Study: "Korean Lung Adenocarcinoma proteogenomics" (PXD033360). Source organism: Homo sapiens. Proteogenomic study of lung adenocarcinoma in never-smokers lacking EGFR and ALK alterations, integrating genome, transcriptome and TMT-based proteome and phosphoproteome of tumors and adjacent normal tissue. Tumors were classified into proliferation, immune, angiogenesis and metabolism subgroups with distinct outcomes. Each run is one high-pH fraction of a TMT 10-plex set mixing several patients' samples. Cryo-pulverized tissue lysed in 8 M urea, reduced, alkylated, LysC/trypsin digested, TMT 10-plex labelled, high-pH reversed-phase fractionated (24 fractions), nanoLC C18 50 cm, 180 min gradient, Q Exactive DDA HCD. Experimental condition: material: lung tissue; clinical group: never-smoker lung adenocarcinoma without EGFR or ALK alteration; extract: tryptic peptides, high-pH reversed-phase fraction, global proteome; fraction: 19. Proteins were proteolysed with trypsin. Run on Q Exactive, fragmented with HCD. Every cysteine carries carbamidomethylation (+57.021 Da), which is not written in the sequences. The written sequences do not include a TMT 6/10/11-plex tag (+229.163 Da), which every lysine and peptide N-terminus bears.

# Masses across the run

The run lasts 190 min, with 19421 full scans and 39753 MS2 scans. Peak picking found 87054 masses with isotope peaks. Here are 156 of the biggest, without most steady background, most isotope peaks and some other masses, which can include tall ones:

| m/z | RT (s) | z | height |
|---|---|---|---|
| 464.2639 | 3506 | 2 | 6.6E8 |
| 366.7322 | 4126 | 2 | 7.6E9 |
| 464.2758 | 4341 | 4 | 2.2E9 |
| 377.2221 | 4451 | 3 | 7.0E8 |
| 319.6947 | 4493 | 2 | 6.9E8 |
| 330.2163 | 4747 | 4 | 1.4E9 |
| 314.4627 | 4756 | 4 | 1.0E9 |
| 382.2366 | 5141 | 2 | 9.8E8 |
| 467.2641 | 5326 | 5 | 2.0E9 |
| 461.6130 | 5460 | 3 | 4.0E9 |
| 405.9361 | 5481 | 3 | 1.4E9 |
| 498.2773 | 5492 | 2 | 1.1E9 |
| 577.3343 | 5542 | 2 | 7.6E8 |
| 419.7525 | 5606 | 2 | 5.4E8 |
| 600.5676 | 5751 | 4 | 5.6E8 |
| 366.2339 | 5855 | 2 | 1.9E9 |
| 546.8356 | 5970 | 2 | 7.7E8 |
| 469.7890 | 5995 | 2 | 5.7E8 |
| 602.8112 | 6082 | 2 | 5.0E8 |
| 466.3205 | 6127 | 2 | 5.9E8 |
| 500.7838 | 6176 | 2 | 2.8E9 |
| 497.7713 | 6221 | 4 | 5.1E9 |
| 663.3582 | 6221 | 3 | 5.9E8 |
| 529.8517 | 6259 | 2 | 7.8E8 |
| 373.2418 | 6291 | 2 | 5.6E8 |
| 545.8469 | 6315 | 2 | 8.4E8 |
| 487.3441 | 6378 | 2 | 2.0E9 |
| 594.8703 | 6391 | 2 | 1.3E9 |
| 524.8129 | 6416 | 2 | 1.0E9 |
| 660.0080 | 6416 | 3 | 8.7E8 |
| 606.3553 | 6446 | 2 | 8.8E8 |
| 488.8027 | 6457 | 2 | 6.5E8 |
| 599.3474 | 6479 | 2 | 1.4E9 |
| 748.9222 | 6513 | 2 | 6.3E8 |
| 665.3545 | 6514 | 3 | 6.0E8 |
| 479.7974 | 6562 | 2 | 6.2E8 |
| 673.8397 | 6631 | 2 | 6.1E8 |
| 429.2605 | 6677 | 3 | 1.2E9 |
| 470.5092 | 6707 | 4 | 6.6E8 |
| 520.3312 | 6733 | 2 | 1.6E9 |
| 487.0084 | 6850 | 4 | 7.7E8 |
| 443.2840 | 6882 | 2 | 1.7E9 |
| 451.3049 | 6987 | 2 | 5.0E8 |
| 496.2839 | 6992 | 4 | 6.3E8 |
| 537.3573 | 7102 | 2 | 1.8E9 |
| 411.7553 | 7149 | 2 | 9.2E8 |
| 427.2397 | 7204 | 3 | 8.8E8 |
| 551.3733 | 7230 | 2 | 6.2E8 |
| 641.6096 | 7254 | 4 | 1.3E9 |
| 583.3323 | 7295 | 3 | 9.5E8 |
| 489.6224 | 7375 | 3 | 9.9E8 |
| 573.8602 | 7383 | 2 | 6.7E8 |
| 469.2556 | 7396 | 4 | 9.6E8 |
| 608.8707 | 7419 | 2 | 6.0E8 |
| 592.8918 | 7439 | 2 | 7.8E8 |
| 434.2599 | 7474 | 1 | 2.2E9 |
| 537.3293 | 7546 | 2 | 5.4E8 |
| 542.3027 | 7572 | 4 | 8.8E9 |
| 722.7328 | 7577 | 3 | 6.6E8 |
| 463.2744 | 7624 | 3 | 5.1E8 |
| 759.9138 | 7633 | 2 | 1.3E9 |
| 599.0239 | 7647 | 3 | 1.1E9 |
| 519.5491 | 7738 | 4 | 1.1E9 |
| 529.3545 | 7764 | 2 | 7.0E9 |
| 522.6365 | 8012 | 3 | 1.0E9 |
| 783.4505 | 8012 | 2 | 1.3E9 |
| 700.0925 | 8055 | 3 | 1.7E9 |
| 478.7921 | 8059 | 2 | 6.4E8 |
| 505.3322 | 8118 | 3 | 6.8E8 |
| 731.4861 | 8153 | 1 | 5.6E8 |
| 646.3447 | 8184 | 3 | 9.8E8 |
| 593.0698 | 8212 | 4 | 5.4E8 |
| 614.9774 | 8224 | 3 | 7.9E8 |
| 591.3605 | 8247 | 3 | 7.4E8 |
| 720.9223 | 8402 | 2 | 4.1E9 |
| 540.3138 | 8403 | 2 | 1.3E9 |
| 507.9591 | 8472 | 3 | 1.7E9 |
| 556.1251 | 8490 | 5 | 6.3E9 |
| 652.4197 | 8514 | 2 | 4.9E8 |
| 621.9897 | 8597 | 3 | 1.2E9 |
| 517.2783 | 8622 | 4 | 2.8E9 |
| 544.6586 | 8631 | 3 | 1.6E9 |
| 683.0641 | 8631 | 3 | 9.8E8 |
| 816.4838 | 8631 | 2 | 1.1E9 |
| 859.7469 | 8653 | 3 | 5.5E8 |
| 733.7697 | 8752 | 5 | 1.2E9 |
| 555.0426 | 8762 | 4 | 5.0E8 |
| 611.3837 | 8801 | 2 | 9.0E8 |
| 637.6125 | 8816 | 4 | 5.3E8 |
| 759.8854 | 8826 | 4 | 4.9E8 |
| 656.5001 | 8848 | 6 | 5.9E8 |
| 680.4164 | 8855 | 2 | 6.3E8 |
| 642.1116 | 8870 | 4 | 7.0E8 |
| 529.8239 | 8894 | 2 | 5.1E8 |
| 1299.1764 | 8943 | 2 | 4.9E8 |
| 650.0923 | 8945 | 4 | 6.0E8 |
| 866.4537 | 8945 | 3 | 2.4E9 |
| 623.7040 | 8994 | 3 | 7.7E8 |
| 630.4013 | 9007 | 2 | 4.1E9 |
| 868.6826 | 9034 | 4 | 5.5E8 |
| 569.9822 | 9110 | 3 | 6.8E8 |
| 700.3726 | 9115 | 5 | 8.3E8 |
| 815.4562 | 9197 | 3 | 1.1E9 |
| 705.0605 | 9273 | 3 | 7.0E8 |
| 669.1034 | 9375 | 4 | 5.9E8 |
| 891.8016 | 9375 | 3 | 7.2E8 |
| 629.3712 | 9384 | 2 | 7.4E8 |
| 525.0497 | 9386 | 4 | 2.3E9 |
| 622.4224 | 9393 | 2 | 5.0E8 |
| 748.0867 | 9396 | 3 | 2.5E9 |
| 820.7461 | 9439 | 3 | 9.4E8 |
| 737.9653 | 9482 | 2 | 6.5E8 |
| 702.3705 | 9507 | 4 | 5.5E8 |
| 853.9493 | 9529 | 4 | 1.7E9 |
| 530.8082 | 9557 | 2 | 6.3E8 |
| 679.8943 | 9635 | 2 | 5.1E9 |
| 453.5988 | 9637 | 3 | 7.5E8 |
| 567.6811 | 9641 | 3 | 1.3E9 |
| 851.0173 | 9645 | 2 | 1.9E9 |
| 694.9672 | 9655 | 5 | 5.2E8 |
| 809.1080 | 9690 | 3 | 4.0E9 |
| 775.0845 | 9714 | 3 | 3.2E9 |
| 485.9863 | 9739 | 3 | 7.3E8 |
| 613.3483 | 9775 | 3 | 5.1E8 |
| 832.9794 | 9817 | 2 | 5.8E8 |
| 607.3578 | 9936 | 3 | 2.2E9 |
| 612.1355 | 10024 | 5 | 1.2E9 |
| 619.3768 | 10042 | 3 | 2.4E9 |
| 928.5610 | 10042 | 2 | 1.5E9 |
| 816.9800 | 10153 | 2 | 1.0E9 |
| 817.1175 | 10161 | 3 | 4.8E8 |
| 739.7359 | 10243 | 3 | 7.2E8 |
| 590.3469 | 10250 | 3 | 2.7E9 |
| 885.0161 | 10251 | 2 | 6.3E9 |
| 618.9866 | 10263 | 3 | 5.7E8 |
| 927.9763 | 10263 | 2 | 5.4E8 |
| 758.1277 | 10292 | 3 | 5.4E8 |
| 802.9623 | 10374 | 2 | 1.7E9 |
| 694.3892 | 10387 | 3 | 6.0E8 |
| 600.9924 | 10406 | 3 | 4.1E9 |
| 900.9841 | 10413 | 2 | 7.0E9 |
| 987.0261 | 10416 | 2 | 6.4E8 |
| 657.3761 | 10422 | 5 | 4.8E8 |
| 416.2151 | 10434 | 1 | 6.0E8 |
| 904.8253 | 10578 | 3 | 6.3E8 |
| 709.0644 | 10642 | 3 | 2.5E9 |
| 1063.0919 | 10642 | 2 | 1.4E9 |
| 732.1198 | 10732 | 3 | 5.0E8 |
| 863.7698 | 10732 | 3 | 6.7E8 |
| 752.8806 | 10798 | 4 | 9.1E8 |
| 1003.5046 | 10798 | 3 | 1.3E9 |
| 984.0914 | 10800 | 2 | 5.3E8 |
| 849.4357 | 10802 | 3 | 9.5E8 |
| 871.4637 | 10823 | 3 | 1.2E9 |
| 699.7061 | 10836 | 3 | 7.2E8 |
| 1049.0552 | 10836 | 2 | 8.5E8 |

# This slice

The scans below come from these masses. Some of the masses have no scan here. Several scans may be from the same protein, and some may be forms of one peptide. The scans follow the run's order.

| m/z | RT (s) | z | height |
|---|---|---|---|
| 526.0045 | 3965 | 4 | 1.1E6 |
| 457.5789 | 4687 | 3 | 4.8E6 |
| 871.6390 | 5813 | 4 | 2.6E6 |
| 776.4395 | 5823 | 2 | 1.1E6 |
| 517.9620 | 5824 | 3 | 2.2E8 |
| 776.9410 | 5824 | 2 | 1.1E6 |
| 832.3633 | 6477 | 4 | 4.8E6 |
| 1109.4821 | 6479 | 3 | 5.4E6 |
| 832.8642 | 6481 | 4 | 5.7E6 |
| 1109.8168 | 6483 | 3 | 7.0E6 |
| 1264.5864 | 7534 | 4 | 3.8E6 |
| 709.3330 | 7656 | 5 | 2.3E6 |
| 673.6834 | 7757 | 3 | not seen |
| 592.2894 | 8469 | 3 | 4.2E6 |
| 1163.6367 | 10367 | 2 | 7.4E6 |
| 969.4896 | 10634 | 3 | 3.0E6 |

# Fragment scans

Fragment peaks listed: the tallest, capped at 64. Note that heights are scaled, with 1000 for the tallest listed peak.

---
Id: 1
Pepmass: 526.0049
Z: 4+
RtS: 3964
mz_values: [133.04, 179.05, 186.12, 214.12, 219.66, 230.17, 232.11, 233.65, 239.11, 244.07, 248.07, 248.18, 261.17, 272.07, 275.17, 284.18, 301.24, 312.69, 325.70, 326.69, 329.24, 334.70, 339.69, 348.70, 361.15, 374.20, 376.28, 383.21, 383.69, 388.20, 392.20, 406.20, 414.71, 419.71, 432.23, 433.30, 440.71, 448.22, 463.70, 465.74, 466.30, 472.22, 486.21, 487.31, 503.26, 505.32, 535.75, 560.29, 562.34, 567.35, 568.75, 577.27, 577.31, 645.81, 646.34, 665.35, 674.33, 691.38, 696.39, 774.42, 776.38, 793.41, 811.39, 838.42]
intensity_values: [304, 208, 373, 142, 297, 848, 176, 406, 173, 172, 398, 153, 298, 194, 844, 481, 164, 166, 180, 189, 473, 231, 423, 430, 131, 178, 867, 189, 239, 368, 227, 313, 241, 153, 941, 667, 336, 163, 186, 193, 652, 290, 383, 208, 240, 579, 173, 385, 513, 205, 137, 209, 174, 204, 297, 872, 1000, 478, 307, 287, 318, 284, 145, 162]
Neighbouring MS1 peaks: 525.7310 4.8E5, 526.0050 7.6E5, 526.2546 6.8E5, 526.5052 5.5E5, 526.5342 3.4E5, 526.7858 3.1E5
Assigned peaks: y1 +K at 376.28, y2 +E at 505.32, y3 +C at 665.35, y4 +Q at 793.41, y5++ +H at 465.74, y8++ +CVT at 645.81, b2 +SD at 432.23, b3 +A at 503.26, b4 +G at 560.29, b5 +N at 674.33, b6 +H at 811.39, b6++ at 406.20, b7++ +C at 486.21, b8++ +V at 535.75, y2-H2O at 487.31, y4-NH3 at 776.38, y4-H2O++ at 388.20, b9-H2O++ at 577.27, a5 at 646.34, internal-CVT at 361.15, imm. C(cam) at 133.04, cleaved tag at 230.17
Leading candidate: SDAGNHCVTHQCEK [high, 99%]
From: Mucin-5AC (MUC5AC, P98088)

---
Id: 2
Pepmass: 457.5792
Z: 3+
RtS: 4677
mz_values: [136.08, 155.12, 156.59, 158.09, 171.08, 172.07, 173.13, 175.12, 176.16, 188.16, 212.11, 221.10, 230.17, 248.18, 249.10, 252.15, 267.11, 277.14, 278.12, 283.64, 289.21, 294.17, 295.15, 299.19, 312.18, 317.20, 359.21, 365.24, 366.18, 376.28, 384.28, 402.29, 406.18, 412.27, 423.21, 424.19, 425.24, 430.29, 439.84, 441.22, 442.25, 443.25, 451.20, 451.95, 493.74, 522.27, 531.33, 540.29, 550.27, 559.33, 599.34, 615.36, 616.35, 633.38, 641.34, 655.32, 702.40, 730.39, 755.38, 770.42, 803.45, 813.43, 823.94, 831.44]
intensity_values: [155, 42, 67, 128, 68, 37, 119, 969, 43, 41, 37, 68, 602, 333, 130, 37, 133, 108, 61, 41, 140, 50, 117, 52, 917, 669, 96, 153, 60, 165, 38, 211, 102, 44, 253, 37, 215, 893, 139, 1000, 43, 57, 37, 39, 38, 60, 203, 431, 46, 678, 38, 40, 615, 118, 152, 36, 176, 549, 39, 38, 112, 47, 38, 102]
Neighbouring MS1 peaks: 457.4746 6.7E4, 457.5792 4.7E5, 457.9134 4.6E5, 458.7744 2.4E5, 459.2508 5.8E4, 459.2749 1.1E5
Assigned peaks: y1 +R at 175.12, y2 +H at 312.18, y2++ at 156.59, y3 +E at 441.22, y4 +V at 540.29, y5 +T at 641.34, y6 +N at 755.38, b1 +S at 317.20, b2 +L at 430.29, b3 +E at 559.33, b4 +G at 616.35, b5 +N at 730.39, b6 +T at 831.44, y1-NH3 at 158.09, y2-H2O at 294.17, y2-NH3 at 295.15, y3-H2O at 423.21, y3-NH3 at 424.19, y3-H2O++ at 212.11, y4-H2O at 522.27, b2-H2O at 412.27, b6-H2O at 813.43, a1 at 289.21, a2 at 402.29, a3 at 531.33, a5 at 702.40, a6 at 803.45, internal-GN at 172.07, internal-EH-H2O at 249.10, internal-EH at 267.11, internal-VEH at 366.18, cleaved tag at 230.17
Leading candidate: SLEGNTVEHR [high, 99%]
From: Mucin-5AC (MUC5AC, P98088)

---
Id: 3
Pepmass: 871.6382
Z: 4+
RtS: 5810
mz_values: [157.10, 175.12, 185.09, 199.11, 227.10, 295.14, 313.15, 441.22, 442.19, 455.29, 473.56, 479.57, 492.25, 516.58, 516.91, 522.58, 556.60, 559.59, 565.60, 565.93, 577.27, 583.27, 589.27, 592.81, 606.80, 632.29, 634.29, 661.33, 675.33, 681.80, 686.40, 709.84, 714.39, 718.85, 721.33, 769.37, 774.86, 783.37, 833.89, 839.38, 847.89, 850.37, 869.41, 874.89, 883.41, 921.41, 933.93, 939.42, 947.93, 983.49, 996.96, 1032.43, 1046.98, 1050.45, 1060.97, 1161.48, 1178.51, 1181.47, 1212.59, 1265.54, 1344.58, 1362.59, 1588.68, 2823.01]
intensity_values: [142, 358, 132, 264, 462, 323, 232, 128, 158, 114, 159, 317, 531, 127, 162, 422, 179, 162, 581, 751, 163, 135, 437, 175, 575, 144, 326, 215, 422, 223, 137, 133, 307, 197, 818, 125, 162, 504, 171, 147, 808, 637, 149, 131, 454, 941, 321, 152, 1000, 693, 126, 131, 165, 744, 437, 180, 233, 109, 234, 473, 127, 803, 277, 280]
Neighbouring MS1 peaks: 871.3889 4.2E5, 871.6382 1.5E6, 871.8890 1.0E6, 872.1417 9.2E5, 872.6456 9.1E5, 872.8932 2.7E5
Assigned peaks: y1 +R at 175.12, y4 +SWE at 577.27, y5 +G at 634.29, y6 +S at 721.33, y7 +E at 850.37, y8 +A at 921.41, y9 +E at 1050.45, y10 +Q at 1178.51, y11 +S at 1265.54, y12 +P at 1362.59, y12++ at 681.80, y14 +PE at 1588.68, b4 at 714.39, b7 +PGD at 983.49, b7++ at 492.25, b9 +TQ at 1212.59, b9++ at 606.80, b10++ +H at 675.33, b11++ +S at 718.85, b11+++ at 479.57, b12++ +E at 783.37, b12+++ at 522.58, b13++ +E at 847.89, b13+++ at 565.60, b14++ +A at 883.41, b14+++ at 589.27, b15++ +E at 947.93, b15+++ at 632.29, b17++ +PE at 1060.97, y9-H2O at 1032.43, y10-NH3 at 1161.48, y12-H2O at 1344.58, b11-H2O++ at 709.84, b12-NH3++ at 774.86, b13-NH3++ at 839.38, b14-NH3++ at 874.89, b15-NH3++ at 939.42, a4 at 686.40, internal-PS-CO at 157.10, internal-PS at 185.09, internal-EP-CO at 199.11, internal-EP at 227.10, internal-PSQ-H2O at 295.14, internal-PSQ at 313.15, internal-EPSQ at 442.19, b13+++ isotope at 565.93
Leading candidate: RCPAPGDTQHSEEAEPEPSQEAESGSWER with an M+1 precursor [high, 99%]
From: Mucin-5AC (MUC5AC, P98088)

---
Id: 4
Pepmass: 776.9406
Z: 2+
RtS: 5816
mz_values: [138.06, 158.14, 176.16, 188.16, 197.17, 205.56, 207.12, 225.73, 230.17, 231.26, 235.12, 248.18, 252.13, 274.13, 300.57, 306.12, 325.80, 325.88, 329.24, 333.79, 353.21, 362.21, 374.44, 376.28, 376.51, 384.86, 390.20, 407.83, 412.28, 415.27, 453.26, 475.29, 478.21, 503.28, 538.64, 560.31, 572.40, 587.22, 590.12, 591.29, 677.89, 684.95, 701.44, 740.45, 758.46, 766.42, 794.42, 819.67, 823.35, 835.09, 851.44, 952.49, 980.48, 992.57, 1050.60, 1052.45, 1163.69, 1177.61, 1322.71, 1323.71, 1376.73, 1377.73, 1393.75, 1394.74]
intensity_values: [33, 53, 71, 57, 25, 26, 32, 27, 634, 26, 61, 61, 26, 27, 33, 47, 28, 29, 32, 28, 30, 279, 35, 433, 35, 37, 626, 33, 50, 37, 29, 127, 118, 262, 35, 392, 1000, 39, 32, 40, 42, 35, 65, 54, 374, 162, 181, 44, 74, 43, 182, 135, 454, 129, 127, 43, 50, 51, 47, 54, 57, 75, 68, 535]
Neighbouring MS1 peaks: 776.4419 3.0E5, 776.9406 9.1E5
Assigned peaks: y1 +K at 376.28, y3 +PV at 572.40, y4 +E at 701.44, y5 +G at 758.46, y7 +PH at 992.57, b1 +C at 390.20, b2 +L at 503.28, b3 +G at 560.31, b5 +PH at 794.42, b6 +G at 851.44, b7 +E at 980.48, y5-H2O at 740.45, a1 at 362.21, a2 at 475.29, a5 at 766.42, a7 at 952.49, internal-PH-CO at 207.12, internal-PH at 235.12, cleaved tag at 230.17
Leading candidate: CLGPHGEPVK with an M+1 precursor [high, 99%]
From: Mucin-5AC (MUC5AC, P98088)

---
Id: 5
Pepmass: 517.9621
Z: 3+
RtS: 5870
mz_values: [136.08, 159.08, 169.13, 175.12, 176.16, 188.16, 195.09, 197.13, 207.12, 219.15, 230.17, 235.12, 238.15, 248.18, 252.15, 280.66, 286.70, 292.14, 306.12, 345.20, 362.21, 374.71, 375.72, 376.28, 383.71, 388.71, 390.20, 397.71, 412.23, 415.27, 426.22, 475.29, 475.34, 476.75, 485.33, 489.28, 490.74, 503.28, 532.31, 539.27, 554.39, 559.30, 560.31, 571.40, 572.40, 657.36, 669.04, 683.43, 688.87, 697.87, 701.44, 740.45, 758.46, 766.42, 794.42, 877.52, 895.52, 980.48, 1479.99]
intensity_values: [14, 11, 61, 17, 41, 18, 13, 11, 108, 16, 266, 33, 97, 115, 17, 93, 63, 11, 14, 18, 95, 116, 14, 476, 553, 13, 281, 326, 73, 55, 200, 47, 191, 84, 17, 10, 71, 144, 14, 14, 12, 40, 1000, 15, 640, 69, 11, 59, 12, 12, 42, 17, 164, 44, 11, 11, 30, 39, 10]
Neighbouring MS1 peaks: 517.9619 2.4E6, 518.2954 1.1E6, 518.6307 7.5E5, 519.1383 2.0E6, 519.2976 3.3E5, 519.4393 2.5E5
Assigned peaks: y1 +K at 376.28, y2 +V at 475.34, y3 +P at 572.40, y3++ at 286.70, y4 +E at 701.44, y5 +G at 758.46, y6 +H at 895.52, b1 +C at 390.20, b2 +L at 503.28, b3 +G at 560.31, b4 +P at 657.36, b5 +H at 794.42, b5++ at 397.71, b6++ +G at 426.22, b7 +E at 980.48, b7++ at 490.74, b8++ +P at 539.27, y3-H2O at 554.39, y4-H2O at 683.43, y5-H2O at 740.45, b5-H2O++ at 388.71, a1 at 362.21, a2 at 475.29, a3 at 532.31, a5 at 766.42, internal-PV-CO at 169.13, internal-HG at 195.09, internal-PV at 197.13, internal-PH-CO at 207.12, internal-PH at 235.12, internal-GPH at 292.14, cleaved tag at 230.17
Leading candidate: CLGPHGEPVK [high, 99%]
From: Mucin-5AC (MUC5AC, P98088)

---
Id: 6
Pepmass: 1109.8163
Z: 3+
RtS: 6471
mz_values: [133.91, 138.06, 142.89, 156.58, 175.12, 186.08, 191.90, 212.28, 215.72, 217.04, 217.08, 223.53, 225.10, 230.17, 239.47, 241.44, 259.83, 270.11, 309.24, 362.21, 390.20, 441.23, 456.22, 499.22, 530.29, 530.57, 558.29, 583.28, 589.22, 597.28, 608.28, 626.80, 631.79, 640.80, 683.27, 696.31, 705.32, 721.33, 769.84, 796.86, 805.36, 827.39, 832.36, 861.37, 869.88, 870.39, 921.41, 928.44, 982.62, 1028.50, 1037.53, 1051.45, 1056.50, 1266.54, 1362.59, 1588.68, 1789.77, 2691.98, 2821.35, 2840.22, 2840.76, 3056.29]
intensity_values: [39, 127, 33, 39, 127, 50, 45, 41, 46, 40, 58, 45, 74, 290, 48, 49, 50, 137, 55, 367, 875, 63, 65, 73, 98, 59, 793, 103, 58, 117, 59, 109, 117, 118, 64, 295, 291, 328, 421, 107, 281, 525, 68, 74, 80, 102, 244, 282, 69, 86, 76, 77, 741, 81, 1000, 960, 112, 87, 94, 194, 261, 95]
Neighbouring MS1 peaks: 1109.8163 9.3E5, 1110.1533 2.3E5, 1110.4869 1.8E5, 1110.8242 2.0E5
Assigned peaks: y1 +R at 175.12, y6 at 721.33, y8 +AE at 921.41, y12 at 1362.59, y14 +PE at 1588.68, y26 at 2840.22, b1 +C at 390.20, b3 +PA at 558.29, b6 +PGD at 827.39, b7 +T at 928.44, b8 +Q at 1056.50, b9++ +H at 597.28, b10++ +S at 640.80, b11++ +E at 705.32, b12++ +E at 769.84, b13++ +A at 805.36, b14++ +E at 869.88, y7-H2O at 832.36, b10-H2O++ at 631.79, b11-H2O++ at 696.31, b13-NH3++ at 796.86, b14-NH3++ at 861.37, a1 at 362.21, a3 at 530.29, a8 at 1028.50, internal-DT at 217.08, internal-HS at 225.10, internal-PGD at 270.11, internal-PGDTQ at 499.22, cleaved tag at 230.17, b14++ isotope at 870.39
Leading candidate: CPAPGDTQHSEEAEPEPSQEAESGSWER with an M+1 precursor [high, 99%]
From: Mucin-5AC (MUC5AC, P98088)

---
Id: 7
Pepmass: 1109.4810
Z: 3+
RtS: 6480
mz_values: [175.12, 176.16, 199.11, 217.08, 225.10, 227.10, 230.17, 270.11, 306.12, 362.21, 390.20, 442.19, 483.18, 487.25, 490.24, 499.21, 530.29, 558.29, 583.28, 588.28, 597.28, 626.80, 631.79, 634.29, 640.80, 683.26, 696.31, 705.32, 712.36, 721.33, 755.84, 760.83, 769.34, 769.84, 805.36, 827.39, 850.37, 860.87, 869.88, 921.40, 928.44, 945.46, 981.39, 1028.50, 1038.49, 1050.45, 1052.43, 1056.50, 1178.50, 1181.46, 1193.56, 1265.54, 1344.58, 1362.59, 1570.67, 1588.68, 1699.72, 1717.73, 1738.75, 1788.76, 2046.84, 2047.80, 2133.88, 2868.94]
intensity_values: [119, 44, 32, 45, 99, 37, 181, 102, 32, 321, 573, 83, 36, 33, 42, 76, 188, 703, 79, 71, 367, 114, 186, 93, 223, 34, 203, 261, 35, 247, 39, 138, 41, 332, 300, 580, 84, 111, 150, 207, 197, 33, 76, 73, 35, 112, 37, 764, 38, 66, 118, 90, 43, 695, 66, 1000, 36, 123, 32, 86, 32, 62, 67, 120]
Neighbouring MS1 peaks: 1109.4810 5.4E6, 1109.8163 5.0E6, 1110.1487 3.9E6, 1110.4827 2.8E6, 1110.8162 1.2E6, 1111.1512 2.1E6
Assigned peaks: y1 +R at 175.12, y3 +WE at 490.24, y5 +GS at 634.29, y6 +S at 721.33, y7 +E at 850.37, y8 +A at 921.40, y9 +E at 1050.45, y10 +Q at 1178.50, y11 +S at 1265.54, y12 +P at 1362.59, y14 +PE at 1588.68, y15 +E at 1717.73, y16 +A at 1788.76, y18 +EE at 2046.84, y19 +S at 2133.88, b1 +C at 390.20, b2 +P at 487.25, b3 +A at 558.29, b5 +PG at 712.36, b6 +D at 827.39, b7 +T at 928.44, b8 +Q at 1056.50, b9 +H at 1193.56, b9++ at 597.28, b10++ +S at 640.80, b11++ +E at 705.32, b12++ +E at 769.84, b13++ +A at 805.36, b14 +E at 1738.75, b14++ at 869.88, y12-H2O at 1344.58, y14-H2O at 1570.67, y15-H2O at 1699.72, b8-H2O at 1038.49, b9-H2O++ at 588.28, b10-H2O++ at 631.79, b11-H2O++ at 696.31, b12-H2O++ at 760.83, b14-H2O++ at 860.87, a1 at 362.21, a3 at 530.29, a8 at 1028.50, internal-EP-CO at 199.11, internal-DT at 217.08, internal-HS at 225.10, internal-EP at 227.10, internal-PGD at 270.11, internal-EPSQ at 442.19, internal-HSEE at 483.18, internal-PGDTQ at 499.21, cleaved tag at 230.17
Leading candidate: CPAPGDTQHSEEAEPEPSQEAESGSWER [high, 99%]
From: Mucin-5AC (MUC5AC, P98088)

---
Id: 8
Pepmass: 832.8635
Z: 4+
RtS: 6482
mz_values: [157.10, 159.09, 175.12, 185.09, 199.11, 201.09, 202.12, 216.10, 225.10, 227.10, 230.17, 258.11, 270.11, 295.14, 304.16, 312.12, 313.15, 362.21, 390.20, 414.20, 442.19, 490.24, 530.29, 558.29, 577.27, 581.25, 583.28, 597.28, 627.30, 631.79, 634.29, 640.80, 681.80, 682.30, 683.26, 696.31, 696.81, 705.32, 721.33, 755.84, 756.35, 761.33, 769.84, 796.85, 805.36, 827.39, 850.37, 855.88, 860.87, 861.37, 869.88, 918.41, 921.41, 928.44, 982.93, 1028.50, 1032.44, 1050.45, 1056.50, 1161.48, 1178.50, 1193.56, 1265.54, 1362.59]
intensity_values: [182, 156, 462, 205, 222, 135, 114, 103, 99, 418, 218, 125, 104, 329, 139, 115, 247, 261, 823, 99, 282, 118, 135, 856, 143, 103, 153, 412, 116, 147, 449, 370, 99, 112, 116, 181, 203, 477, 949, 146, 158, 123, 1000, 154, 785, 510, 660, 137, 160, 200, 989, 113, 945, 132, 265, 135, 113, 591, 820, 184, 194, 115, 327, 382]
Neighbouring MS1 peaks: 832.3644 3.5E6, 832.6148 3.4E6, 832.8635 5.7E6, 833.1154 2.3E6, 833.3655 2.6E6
Assigned peaks: y1 +R at 175.12, y2 +E at 304.16, y3 +W at 490.24, y4 +S at 577.27, y5 +G at 634.29, y6 +S at 721.33, y7 +E at 850.37, y8 +A at 921.41, y9 +E at 1050.45, y10 +Q at 1178.50, y11 +S at 1265.54, y12 +P at 1362.59, y12++ at 681.80, b1 +C at 390.20, b3 +PA at 558.29, b6 +PGD at 827.39, b7 +T at 928.44, b8 +Q at 1056.50, b9 +H at 1193.56, b9++ at 597.28, b10++ +S at 640.80, b11++ +E at 705.32, b12++ +E at 769.84, b13++ +A at 805.36, b14++ +E at 869.88, b15++ +P at 918.41, b16++ +E at 982.93, y9-H2O at 1032.44, y10-NH3 at 1161.48, b10-H2O++ at 631.79, b11-H2O++ at 696.31, b14-H2O++ at 860.87, b14-NH3++ at 861.37, a1 at 362.21, a3 at 530.29, a8 at 1028.50, internal-PS-CO at 157.10, internal-PS at 185.09, internal-EP-CO at 199.11, internal-EA at 201.09, internal-SQ at 216.10, internal-HS at 225.10, internal-EP at 227.10, internal-QE at 258.11, internal-PGD at 270.11, internal-PSQ-H2O at 295.14, internal-PSQ at 313.15, internal-EPSQ at 442.19, imm. W at 159.09, cleaved tag at 230.17, y12++ isotope at 682.30, b11-H2O++ isotope at 696.81
Leading candidate: CPAPGDTQHSEEAEPEPSQEAESGSWER with an M+2 precursor [high, 99%]
From: Mucin-5AC (MUC5AC, P98088)

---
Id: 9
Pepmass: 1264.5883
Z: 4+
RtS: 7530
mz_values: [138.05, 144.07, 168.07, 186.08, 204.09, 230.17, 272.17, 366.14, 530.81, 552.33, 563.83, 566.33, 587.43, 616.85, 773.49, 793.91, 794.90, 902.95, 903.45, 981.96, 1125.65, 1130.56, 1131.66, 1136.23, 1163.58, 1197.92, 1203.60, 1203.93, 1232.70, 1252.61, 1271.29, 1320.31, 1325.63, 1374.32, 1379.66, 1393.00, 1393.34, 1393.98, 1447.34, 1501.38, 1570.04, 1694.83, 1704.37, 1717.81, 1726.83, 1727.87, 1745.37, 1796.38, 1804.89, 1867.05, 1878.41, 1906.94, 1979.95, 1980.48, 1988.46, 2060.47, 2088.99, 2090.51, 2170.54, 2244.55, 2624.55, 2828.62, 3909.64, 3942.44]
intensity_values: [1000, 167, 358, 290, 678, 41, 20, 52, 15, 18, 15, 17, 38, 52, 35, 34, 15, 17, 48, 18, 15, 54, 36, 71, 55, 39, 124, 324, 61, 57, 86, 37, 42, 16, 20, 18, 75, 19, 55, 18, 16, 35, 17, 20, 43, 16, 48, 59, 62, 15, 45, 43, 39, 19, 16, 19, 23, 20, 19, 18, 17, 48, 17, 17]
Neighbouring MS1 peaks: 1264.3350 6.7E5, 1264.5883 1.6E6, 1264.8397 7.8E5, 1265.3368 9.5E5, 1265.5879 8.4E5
Assigned peaks: y2 +PR at 272.17, y10 at 1125.65, y14++ at 793.91, y17++ +CSE at 981.96, b1 +K at 587.43, b3 +GE at 773.49, b5++ +TW at 530.81, b6 +A at 1131.66, b6++ at 566.33, b7 +T at 1232.70, b7++ at 616.85, HexNAc fragment oxonium at 138.05, HexNAc fragment oxonium at 144.07, HexNAc-2H2O oxonium at 168.07, HexNAc-H2O oxonium at 186.08, HexNAc oxonium at 204.09, HexHexNAc oxonium at 366.14, Y1++++ at 902.95, Y1+++ at 1203.60, Y2+++ at 1271.29, Y1++ at 1804.89, cleaved tag at 230.17, Y1+++ isotope at 1203.93
Leading candidate: KGETWATPNCSEATCEGNNVISLRPR, glycosylated (about 1648 Da of glycan, composition uncertain), taking the precursor as the M+2 isotope peak [fairly high, 90%]
From: Mucin-5AC (MUC5AC, P98088)

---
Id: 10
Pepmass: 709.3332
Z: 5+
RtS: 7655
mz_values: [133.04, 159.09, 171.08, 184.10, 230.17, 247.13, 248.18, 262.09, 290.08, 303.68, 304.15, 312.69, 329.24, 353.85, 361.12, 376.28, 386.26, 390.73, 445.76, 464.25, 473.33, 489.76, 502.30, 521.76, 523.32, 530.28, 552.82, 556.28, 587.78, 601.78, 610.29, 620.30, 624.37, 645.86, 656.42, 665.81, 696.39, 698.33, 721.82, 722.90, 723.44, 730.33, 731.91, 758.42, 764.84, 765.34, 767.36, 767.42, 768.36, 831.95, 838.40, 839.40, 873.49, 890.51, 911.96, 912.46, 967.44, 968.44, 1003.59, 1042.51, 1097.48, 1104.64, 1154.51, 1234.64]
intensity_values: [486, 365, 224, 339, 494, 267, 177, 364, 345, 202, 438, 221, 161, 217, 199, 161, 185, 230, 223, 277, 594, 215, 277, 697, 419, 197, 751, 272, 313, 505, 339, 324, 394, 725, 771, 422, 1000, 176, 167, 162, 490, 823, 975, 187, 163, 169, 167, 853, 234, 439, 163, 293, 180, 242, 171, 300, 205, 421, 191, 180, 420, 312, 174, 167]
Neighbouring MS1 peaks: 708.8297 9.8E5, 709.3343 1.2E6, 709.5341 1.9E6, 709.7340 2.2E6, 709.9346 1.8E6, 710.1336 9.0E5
Assigned peaks: y1 +K at 376.28, y2 +P at 473.33, y5 +TCR at 890.51, y5++ at 445.76, y6 +L at 1003.59, y6++ at 502.30, y7 +T at 1104.64, y7++ at 552.82, y8++ +W at 645.86, y9++ +T at 696.39, y10++ +A at 731.91, y11++ +A at 767.42, y12++ +E at 831.95, y13++ +C at 911.96, b1 +V at 329.24, b2 +G at 386.26, b3 +H at 523.32, b4 +T at 624.37, b4++ at 312.69, b5 +V at 723.44, b6++ +G at 390.73, b7++ +M[Oxidation] at 464.25, b8 +D at 1042.51, b8++ at 521.76, b9++ +C at 601.78, b10++ +Q at 665.81, b11++ +E at 730.33, y5-NH3 at 873.49, y10-H2O++ at 722.90, y11-H2O++ at 758.42, b4-H2O++ at 303.68, b11-NH3++ at 721.82, internal-CT at 262.09, internal-EC at 290.08, internal-CEA at 361.12, imm. C(cam) at 133.04, imm. W at 159.09, cleaved tag at 230.17, y13++ isotope at 912.46
Leading candidate: VGHTVGM[Oxidation]DCQECTCEAATWTLTCRPK [high, 99%]
From: Mucin-5AC (MUC5AC, P98088)

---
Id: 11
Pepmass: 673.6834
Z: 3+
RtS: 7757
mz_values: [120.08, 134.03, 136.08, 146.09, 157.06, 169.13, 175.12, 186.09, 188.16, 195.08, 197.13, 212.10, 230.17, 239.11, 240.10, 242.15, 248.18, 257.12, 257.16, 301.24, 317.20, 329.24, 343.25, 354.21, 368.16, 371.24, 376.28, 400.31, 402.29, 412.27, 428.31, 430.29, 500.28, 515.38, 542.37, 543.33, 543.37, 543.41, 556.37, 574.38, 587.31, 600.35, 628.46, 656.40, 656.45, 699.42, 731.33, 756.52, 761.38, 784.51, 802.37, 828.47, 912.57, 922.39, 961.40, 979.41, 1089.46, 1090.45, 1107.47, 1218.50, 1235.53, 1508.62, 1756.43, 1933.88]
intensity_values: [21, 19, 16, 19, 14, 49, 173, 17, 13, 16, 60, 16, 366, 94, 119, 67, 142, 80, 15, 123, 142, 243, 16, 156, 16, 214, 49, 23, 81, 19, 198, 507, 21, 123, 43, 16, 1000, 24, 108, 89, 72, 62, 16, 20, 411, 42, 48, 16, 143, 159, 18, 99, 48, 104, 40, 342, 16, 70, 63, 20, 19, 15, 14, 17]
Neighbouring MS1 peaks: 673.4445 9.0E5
Assigned peaks: y1 +R at 175.12, y3 +PV at 371.24, y4 +E at 500.28, y5 +S at 587.31, y7 +SS at 761.38, y10 +Q[Deamidated]GC at 1107.47, y11 +Q at 1235.53, b1 +S at 317.20, b2 +L at 430.29, b3 +I at 543.37, b4 +I at 656.45, b5 +Q at 784.51, b6 +Q at 912.57, y2-NH3 at 257.16, y3-NH3 at 354.21, y9-NH3 at 961.40, y10-H2O at 1089.46, y10-NH3 at 1090.45, y11-NH3 at 1218.50, b2-H2O at 412.27, a2 at 402.29, a3 at 515.38, a4 at 628.46, a5 at 756.52, internal-PV-CO at 169.13, internal-PV at 197.13, internal-IQ at 242.15, internal-QQ at 257.12, cleaved tag at 230.17
Leading candidate: SLIIQQQ[Deamidated]GCSSSEPVR [fairly high, 85%]
From: Mucin-5AC (MUC5AC, P98088)

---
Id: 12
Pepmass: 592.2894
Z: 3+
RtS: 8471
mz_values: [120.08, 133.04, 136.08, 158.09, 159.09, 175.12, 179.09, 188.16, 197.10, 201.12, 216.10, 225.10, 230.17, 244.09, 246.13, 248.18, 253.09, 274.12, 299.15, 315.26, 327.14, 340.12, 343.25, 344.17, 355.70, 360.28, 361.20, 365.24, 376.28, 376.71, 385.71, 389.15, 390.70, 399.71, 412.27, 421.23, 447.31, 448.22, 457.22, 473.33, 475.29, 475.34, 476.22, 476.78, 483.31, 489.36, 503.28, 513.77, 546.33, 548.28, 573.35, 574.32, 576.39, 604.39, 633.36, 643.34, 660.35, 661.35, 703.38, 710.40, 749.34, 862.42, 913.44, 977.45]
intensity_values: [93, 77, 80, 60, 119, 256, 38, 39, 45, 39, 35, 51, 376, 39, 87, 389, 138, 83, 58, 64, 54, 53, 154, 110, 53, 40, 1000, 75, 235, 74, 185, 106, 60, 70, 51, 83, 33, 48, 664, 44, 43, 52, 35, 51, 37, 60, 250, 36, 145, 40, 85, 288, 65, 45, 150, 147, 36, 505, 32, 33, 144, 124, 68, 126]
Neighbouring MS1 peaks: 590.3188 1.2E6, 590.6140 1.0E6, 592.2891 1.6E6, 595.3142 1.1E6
Assigned peaks: y1 +R at 175.12, y2 +W at 361.20, y3 +D at 476.22, y5 +CI at 749.34, y6 +I at 862.42, y7 +D at 977.45, b1 +L at 343.25, b2 +C at 503.28, b3 +A at 574.32, b4 +S at 661.35, b5++ +H at 399.71, b6 +D at 913.44, b6++ at 457.22, b7++ +I at 513.77, y1-NH3 at 158.09, y2-NH3 at 344.17, b4-H2O at 643.34, b5-H2O++ at 390.70, b6-H2O++ at 448.22, a1 at 315.26, a2 at 475.29, a3 at 546.33, a4 at 633.36, internal-SH-CO at 197.10, internal-SH at 225.10, internal-IC-CO at 246.13, internal-HD at 253.09, internal-IC at 274.12, internal-SHD at 340.12, internal-DIC at 389.15, imm. C(cam) at 133.04, imm. W at 159.09, cleaved tag at 230.17
Leading candidate: LCASHDICIDWR [high, 99%]
From: Mucin-5AC (MUC5AC, P98088)

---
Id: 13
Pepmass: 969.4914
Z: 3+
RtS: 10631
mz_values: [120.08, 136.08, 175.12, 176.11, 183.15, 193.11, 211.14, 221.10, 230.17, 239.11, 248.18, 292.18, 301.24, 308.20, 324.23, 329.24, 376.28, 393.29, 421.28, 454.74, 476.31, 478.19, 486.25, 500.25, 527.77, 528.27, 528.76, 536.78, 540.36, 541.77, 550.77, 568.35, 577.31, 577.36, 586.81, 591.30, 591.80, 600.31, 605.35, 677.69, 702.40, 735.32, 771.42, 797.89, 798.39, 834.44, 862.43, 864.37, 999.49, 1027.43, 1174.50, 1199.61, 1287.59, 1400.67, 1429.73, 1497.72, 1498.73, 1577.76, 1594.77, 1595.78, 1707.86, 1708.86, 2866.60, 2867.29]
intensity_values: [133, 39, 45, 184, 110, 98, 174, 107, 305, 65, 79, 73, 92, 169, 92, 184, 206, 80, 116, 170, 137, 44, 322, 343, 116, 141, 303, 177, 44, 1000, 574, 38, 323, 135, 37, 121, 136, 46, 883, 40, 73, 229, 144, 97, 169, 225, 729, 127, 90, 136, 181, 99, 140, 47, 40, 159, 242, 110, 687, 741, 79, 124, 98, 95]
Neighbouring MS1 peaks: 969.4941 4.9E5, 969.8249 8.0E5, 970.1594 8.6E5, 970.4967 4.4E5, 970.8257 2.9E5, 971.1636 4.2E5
Assigned peaks: y1 +R at 175.12, y6 at 735.32, y7 +E at 864.37, y8 +Y at 1027.43, y9 +F at 1174.50, y10 +L at 1287.59, y11 +L at 1400.67, y12 +P at 1497.72, y13 +P at 1594.77, y13++ at 797.89, y14 +I at 1707.86, b1 +V at 329.24, b2 +F at 476.31, b3 +E at 605.35, b4 +P at 702.40, b5 +C at 862.43, b6 +H at 999.49, b6++ at 500.25, b7++ +T at 550.77, b8 +V at 1199.61, b8++ at 600.31, y13-NH3 at 1577.76, b7-H2O++ at 541.77, b8-H2O++ at 591.30, a1 at 301.24, a3 at 577.36, a5 at 834.44, internal-IP-CO at 183.15, internal-IP at 211.14, internal-HT-H2O at 221.10, internal-HT at 239.11, internal-IPP at 308.20, internal-PLL at 324.23, internal-IPPL at 421.28, internal-PPLLF at 568.35, imm. F at 120.08, imm. Y at 136.08, cleaved tag at 230.17, b8-H2O++ isotope at 591.80, y13++ isotope at 798.39, y12 isotope at 1498.73, y13 isotope at 1595.78, y14 isotope at 1708.86
Leading candidate: VFEPCHTVIPPLLFYEGCVFD[Dehydrated]R [fairly high, 85%]
From: Mucin-5AC (MUC5AC, P98088)

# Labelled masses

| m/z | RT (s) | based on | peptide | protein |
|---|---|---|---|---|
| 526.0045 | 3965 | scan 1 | SDAGNHCVTHQCEK | MUC5AC |
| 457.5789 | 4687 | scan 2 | SLEGNTVEHR | MUC5AC |
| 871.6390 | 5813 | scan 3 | RCPAPGDTQHSEEAEPEPSQEAESGSWER with an M+1 precursor | MUC5AC |
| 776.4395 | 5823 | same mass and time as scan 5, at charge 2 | CLGPHGEPVK | MUC5AC |
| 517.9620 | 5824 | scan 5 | CLGPHGEPVK | MUC5AC |
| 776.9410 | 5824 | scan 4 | CLGPHGEPVK with an M+1 precursor | MUC5AC |
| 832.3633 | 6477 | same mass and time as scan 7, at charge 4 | CPAPGDTQHSEEAEPEPSQEAESGSWER | MUC5AC |
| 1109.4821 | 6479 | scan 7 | CPAPGDTQHSEEAEPEPSQEAESGSWER | MUC5AC |
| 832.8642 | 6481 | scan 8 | CPAPGDTQHSEEAEPEPSQEAESGSWER with an M+2 precursor | MUC5AC |
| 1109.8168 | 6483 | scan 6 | CPAPGDTQHSEEAEPEPSQEAESGSWER with an M+1 precursor | MUC5AC |
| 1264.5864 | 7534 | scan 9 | KGETWATPNCSEATCEGNNVISLRPR plus an N-glycan near 1648 Da; its composition is open, taking the precursor as the M+2 isotope peak | MUC5AC |
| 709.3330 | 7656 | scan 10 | VGHTVGM[Oxidation]DCQECTCEAATWTLTCRPK | MUC5AC |
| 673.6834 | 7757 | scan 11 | SLIIQQQ[Deamidated]GCSSSEPVR | MUC5AC |
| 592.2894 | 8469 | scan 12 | LCASHDICIDWR | MUC5AC |
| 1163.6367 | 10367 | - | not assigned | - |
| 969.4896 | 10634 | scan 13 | VFEPCHTVIPPLLFYEGCVFD[Dehydrated]R | MUC5AC |

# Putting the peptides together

- Scans 1, 2, 3, 4, 5, 6, 7, 8, 9, 10, 11, 12 and 13: 10 peptides of Mucin-5AC (MUC5AC, P98088). These scans cover residues 4861-4886, 5154-5175, 5194-5205, 5278-5313, 5471-5484, 5538-5553, 5569-5578 and 5618-5646 of its 5654 residues.